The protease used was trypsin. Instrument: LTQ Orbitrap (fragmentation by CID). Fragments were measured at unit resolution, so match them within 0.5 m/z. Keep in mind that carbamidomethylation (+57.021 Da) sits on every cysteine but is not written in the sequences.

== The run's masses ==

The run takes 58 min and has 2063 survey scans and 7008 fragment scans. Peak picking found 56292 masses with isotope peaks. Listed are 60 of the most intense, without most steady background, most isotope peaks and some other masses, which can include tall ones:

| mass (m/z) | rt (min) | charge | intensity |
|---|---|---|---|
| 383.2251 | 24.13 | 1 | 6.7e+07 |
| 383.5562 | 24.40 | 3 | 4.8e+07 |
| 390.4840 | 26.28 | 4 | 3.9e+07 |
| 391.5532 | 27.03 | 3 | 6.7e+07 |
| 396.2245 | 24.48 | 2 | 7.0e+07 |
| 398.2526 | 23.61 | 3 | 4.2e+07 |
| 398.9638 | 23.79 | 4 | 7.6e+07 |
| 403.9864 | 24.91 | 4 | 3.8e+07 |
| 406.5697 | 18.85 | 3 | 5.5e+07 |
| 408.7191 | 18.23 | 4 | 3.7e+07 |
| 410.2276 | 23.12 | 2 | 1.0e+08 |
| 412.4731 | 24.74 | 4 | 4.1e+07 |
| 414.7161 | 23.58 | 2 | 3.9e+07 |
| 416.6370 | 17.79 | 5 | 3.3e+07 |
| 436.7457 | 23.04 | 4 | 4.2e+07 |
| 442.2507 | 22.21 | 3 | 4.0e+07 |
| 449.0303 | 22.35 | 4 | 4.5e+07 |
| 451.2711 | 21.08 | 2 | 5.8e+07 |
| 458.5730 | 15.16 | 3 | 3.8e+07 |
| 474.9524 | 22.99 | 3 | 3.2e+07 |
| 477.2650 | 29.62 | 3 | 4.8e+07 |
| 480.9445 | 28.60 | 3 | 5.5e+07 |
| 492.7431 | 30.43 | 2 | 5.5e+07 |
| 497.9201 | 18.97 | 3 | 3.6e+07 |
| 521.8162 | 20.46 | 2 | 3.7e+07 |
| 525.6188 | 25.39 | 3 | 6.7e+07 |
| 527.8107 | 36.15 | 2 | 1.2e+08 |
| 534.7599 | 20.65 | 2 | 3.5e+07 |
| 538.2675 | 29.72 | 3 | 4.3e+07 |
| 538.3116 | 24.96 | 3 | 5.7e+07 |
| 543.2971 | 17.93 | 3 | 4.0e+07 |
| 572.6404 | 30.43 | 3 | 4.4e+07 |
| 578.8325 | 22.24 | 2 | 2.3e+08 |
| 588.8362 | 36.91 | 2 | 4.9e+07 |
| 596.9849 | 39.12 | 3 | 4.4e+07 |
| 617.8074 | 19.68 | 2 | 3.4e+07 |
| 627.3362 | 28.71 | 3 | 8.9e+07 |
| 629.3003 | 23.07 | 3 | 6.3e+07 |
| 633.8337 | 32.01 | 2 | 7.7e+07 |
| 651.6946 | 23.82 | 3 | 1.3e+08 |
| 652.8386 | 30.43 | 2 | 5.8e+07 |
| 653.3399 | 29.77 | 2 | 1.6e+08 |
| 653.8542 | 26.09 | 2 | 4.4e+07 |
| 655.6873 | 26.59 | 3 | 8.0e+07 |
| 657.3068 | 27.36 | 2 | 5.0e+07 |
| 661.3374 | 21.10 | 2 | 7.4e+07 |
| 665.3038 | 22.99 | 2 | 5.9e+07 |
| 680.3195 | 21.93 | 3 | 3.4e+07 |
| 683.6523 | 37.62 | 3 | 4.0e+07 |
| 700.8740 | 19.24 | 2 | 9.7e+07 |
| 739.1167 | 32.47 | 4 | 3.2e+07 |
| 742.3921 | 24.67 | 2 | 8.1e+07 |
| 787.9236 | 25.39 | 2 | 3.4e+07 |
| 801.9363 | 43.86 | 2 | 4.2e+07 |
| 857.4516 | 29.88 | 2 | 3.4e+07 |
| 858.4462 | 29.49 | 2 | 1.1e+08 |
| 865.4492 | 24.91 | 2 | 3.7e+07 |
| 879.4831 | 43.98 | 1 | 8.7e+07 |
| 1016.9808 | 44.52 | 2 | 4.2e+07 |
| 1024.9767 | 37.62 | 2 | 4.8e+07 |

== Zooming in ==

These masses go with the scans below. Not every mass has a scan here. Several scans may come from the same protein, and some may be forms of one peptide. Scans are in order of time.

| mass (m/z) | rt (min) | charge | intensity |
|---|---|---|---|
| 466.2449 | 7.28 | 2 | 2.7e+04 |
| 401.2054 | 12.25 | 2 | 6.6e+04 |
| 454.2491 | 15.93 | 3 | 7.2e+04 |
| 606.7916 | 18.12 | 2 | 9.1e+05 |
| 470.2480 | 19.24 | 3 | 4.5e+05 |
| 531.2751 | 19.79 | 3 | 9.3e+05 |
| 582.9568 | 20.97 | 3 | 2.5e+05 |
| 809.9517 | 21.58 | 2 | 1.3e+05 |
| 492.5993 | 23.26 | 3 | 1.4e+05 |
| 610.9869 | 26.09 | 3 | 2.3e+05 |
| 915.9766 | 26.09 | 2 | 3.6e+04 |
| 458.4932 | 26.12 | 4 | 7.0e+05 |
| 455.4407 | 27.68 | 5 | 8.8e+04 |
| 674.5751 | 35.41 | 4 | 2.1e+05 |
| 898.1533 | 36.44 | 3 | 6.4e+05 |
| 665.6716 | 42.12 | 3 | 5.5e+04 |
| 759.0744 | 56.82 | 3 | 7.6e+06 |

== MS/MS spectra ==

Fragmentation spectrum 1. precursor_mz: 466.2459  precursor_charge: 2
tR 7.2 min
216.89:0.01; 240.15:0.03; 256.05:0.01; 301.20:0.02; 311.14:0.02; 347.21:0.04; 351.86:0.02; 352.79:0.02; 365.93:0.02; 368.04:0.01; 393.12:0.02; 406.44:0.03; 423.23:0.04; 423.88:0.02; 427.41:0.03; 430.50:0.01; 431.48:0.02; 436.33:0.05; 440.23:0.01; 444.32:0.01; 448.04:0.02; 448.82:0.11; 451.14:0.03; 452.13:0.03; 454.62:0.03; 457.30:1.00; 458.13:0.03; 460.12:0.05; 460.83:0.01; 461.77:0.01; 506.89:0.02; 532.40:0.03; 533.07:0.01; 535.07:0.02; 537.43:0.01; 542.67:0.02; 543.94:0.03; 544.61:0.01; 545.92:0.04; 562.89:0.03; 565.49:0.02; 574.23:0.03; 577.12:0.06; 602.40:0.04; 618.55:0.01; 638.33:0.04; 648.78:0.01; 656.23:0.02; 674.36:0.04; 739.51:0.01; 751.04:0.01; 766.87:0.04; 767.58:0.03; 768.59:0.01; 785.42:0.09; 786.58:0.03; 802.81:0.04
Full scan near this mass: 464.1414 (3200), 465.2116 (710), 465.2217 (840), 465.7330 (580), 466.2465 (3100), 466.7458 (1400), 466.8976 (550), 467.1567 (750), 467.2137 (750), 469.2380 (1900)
Candidate peptides: {"EEERLQK": "low", "EQERLEK": "very low"}
Different peptides fit this precursor.
Annotated peaks, taking the likeliest candidate: p-18^2+ 457.30; y5-17 656.23; b6 785.42; b6 iso1 786.58

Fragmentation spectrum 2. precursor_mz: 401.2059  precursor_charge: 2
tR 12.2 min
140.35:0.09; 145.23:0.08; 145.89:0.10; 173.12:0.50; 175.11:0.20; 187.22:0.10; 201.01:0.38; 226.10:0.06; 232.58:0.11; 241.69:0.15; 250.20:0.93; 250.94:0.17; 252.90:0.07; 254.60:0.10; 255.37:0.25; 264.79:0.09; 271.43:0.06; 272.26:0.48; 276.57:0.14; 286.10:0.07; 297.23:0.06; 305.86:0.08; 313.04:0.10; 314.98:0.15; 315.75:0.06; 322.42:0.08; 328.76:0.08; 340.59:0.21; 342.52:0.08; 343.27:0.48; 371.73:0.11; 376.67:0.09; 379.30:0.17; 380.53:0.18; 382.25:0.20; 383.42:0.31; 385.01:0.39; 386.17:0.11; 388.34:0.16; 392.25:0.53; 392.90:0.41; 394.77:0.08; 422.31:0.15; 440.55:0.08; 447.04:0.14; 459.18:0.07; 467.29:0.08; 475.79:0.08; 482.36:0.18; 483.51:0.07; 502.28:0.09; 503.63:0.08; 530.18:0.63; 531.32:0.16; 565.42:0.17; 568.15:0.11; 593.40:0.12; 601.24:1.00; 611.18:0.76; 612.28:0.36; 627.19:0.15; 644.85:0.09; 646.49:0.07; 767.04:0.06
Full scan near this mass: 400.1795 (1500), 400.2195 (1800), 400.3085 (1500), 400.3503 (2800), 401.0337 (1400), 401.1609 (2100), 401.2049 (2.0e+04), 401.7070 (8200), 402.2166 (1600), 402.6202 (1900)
Candidate peptides: no confident match

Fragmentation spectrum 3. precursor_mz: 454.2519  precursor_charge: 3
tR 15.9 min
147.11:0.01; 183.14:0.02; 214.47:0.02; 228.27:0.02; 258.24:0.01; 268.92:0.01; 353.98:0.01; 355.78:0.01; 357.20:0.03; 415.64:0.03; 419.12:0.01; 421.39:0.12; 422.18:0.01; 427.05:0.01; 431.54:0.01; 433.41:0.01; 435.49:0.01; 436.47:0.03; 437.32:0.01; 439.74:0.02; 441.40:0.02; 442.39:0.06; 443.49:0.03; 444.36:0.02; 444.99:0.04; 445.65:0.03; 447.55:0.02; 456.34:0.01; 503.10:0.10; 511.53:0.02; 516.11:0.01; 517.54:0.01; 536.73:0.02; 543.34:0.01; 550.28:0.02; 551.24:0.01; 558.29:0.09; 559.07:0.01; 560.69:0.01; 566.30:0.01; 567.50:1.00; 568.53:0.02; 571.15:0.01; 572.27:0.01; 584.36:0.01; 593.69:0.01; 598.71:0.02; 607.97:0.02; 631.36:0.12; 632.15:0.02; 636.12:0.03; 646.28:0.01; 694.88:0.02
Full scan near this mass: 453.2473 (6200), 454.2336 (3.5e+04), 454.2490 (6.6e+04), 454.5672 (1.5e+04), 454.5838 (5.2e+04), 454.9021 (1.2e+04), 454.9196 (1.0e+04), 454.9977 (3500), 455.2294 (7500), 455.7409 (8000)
Candidate peptides: none found

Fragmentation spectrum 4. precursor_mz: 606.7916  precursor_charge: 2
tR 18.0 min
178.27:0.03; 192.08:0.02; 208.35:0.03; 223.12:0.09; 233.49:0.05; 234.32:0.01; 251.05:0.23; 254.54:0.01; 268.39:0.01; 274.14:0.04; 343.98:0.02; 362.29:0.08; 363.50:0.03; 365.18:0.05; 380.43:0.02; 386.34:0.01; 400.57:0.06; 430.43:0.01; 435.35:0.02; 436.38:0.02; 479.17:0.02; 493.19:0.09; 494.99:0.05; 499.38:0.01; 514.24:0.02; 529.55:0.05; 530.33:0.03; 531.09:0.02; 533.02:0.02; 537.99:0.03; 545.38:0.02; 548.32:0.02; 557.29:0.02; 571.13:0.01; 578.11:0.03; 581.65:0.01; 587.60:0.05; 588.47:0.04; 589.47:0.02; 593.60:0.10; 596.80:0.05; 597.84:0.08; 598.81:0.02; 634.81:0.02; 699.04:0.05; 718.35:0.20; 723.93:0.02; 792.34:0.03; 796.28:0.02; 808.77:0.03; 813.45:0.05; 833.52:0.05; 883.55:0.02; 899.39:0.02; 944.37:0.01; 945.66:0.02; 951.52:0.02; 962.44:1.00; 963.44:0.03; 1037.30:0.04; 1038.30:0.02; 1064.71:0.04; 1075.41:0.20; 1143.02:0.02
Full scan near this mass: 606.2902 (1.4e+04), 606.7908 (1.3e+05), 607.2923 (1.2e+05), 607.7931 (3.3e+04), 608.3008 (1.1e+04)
Candidate peptides: no confident match

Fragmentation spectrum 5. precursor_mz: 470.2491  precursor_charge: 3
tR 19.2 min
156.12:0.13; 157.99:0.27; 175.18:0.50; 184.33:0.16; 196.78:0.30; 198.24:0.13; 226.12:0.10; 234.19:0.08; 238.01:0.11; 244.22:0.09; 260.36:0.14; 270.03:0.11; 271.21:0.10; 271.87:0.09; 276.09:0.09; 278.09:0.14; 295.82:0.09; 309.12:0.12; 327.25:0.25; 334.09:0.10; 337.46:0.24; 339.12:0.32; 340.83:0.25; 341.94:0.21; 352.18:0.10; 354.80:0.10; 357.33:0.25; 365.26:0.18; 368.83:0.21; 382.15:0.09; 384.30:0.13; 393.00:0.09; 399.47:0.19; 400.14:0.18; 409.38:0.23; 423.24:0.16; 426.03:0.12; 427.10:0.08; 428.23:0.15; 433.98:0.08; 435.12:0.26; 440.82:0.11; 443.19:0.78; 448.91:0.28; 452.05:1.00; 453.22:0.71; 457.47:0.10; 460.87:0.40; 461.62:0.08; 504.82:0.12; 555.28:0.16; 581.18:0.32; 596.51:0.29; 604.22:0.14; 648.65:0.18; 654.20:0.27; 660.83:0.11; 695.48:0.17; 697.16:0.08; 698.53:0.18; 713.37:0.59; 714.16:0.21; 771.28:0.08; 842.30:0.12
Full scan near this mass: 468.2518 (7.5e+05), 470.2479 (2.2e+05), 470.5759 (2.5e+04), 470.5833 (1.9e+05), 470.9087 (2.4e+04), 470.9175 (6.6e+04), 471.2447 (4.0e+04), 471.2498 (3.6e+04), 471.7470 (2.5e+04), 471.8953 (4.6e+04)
Candidate peptides: {"GAREVELLGDGHR": "low"}
Annotated peaks: y1 175.18; y7^2+ 384.30; y8^2+ 448.91; y6 654.20

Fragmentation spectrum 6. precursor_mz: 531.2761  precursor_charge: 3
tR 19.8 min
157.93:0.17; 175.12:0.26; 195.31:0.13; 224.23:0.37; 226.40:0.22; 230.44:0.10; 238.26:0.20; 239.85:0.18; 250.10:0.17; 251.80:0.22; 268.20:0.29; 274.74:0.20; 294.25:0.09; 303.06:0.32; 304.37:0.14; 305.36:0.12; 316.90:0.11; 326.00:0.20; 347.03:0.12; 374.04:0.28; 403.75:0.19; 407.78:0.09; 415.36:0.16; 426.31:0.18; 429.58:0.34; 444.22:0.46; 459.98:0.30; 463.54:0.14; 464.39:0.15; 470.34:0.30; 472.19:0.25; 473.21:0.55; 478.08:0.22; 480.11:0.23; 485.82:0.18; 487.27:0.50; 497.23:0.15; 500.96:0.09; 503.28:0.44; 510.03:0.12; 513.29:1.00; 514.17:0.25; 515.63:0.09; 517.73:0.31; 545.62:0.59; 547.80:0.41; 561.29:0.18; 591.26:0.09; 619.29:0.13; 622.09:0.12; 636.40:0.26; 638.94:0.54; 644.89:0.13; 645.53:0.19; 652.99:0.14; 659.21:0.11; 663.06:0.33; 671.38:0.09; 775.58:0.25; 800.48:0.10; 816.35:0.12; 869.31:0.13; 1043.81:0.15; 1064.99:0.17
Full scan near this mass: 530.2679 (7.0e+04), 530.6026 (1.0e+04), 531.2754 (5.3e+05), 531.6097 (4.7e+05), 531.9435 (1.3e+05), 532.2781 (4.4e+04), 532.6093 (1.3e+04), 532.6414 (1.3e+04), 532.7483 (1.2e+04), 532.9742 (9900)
Candidate peptides: not identified

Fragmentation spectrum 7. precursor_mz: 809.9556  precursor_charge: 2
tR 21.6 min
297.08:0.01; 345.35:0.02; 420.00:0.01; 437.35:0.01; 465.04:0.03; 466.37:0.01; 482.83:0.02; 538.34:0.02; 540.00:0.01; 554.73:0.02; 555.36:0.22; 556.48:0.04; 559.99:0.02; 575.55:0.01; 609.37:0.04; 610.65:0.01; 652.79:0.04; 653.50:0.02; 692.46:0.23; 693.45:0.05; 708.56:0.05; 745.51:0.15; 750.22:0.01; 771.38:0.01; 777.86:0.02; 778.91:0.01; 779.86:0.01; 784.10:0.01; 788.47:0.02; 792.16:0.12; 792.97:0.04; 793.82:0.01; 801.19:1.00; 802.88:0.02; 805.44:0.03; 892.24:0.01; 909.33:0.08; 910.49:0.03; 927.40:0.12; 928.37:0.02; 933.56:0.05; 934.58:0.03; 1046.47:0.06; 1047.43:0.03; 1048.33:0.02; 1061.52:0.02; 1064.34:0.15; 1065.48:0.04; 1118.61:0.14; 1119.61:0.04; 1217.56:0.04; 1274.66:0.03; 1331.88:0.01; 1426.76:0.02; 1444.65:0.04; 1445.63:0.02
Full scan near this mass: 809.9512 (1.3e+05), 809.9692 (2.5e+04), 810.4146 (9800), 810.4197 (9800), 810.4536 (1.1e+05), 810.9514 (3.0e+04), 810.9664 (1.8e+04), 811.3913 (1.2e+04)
Candidate peptides: {"MRIATFNVNGLRAR": "low"}
Annotated peaks: b5-18 or y5-17 555.36; b11^2+ 609.37; p-18^2+ 801.19; b8 933.56; b8 iso1 934.58; y9 1046.47; b9 1047.43; b9 iso1 1048.33; b11 1217.56; b13 1444.65; b13 iso1 1445.63

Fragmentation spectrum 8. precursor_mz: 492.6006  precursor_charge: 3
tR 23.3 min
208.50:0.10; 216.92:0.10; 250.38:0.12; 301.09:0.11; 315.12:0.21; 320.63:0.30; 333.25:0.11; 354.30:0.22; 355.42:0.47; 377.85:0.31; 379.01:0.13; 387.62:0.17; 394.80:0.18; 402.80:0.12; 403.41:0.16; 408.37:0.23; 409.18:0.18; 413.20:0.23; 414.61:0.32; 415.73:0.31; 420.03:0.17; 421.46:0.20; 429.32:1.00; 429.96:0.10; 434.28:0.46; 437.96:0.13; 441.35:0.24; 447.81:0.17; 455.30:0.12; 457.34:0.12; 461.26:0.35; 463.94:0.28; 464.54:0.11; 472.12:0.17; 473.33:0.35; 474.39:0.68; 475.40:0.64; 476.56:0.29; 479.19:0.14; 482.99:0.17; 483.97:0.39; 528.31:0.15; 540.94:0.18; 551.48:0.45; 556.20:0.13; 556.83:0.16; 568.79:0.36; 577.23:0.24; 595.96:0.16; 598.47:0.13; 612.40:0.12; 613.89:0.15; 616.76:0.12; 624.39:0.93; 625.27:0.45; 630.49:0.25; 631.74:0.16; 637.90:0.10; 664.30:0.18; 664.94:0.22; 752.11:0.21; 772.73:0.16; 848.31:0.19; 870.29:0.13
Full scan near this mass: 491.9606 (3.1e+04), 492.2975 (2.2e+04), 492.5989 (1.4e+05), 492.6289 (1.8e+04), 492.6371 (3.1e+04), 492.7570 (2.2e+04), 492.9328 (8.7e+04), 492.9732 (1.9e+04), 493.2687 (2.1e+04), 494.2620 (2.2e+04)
Candidate peptides: unassigned

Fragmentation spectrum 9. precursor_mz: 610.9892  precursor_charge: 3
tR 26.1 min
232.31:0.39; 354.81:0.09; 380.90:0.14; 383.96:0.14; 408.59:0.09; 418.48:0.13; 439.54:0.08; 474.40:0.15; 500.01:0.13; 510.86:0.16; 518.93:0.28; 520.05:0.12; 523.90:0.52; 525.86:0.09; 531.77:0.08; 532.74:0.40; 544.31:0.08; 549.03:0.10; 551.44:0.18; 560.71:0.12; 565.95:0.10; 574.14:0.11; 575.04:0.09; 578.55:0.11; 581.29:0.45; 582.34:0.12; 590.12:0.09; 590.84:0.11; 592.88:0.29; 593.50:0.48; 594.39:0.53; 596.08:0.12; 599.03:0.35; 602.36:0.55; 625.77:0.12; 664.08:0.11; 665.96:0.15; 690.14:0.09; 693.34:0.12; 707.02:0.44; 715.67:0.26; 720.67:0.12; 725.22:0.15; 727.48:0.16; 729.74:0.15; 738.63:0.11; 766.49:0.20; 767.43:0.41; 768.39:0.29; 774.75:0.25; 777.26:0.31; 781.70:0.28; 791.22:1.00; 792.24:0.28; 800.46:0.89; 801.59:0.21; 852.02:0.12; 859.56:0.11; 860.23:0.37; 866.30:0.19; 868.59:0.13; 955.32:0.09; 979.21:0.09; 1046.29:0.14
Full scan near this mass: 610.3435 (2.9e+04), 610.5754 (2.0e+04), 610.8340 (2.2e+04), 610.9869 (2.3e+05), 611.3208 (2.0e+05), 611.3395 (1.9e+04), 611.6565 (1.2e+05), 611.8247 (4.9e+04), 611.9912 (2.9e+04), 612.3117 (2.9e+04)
Candidate peptides: {"LGIVKEHTSVWYADGR": "high"}
Annotated peaks: y2 232.31; b10-18^2+ 523.90; b10^2+ 532.74; y5 581.29; y5 iso1 582.34; b11^2+ 625.77; y12^2+ 725.22; y6 767.43; y13^2+ 774.75; b7 777.26; b14^2+ 800.46; y15^2+ 859.56; y7 866.30

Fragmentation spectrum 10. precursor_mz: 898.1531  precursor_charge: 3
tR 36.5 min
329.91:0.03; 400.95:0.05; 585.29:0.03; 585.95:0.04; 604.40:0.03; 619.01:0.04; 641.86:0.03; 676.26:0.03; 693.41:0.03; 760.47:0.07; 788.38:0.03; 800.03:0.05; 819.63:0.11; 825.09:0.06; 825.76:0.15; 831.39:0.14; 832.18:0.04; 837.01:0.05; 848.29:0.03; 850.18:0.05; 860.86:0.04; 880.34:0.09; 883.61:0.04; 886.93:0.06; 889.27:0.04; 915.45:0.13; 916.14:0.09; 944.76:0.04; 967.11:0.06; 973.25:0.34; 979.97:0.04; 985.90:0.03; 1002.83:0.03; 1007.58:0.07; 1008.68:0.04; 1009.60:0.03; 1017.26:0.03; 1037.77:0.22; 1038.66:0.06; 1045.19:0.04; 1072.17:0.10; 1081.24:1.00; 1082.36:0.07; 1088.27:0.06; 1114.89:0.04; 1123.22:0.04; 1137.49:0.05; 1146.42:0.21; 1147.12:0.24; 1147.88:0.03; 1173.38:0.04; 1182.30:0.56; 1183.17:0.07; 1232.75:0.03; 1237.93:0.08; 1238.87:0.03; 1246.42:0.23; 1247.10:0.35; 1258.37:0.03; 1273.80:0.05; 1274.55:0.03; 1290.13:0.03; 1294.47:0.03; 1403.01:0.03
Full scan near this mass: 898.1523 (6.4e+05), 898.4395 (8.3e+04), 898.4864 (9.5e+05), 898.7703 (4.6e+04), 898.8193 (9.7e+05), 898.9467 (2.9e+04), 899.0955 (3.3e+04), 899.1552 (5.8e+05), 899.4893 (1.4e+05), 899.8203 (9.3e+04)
Candidate peptides: {"LDFSALKVTLSGGM(+15.99)ALQLAAAERWK": "low"}
Annotated peaks: y7 831.39; b21^2+ 1037.77; y9 1072.17; y24^2+ 1290.13

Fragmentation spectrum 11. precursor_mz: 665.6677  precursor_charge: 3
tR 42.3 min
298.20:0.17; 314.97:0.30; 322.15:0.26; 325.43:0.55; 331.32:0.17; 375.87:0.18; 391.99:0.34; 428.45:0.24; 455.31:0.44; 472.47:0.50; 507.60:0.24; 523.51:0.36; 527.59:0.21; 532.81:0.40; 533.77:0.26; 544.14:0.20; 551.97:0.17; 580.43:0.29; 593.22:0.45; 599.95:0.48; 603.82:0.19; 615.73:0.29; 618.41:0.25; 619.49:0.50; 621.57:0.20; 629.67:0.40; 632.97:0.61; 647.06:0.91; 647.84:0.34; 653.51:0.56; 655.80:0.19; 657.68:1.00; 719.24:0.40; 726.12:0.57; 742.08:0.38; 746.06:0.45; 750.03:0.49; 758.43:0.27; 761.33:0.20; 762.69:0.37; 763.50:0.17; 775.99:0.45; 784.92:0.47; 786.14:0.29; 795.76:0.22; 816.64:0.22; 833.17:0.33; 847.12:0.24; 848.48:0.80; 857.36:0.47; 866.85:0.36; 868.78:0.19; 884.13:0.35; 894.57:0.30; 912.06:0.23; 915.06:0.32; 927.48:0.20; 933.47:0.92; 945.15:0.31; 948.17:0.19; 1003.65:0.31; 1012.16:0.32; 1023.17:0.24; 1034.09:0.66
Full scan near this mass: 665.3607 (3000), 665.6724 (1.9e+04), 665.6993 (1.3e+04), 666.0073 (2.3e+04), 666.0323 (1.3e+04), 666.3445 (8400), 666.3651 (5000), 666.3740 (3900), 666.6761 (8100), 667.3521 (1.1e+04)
Candidate peptides: unassigned

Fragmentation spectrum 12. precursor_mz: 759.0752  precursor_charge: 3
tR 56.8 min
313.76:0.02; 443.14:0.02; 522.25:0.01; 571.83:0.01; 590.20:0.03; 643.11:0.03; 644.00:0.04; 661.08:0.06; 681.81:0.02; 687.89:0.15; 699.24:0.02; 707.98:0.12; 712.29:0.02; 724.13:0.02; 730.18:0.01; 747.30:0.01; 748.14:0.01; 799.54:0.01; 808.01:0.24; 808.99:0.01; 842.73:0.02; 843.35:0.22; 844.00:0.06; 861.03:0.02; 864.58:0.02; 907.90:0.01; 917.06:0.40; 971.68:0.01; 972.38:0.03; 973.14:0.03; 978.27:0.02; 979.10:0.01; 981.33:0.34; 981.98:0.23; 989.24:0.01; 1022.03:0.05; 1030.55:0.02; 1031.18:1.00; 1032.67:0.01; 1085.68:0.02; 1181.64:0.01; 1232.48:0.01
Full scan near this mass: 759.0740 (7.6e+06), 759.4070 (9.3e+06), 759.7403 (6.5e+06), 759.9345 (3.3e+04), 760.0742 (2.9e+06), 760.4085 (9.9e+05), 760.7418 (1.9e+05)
Candidate peptides: no peptide assigned

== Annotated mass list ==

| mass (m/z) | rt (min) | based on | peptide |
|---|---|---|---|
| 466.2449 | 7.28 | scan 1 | EEERLQK (only a guess) |
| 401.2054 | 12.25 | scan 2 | unknown |
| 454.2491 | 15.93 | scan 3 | unknown |
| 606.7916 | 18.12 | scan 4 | unknown |
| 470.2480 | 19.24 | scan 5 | GAREVELLGDGHR (only a guess) |
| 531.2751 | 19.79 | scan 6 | unknown |
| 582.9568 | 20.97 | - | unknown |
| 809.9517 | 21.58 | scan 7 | MRIATFNVNGLRAR (uncertain) |
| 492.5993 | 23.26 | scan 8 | unknown |
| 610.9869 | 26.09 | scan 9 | LGIVKEHTSVWYADGR |
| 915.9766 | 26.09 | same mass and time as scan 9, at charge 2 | LGIVKEHTSVWYADGR |
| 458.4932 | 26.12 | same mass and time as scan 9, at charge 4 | LGIVKEHTSVWYADGR |
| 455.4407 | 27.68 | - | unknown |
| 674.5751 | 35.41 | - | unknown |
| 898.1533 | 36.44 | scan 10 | LDFSALKVTLSGGM(+15.99)ALQLAAAERWK (uncertain) |
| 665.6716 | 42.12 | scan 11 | unknown |
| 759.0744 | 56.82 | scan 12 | unknown |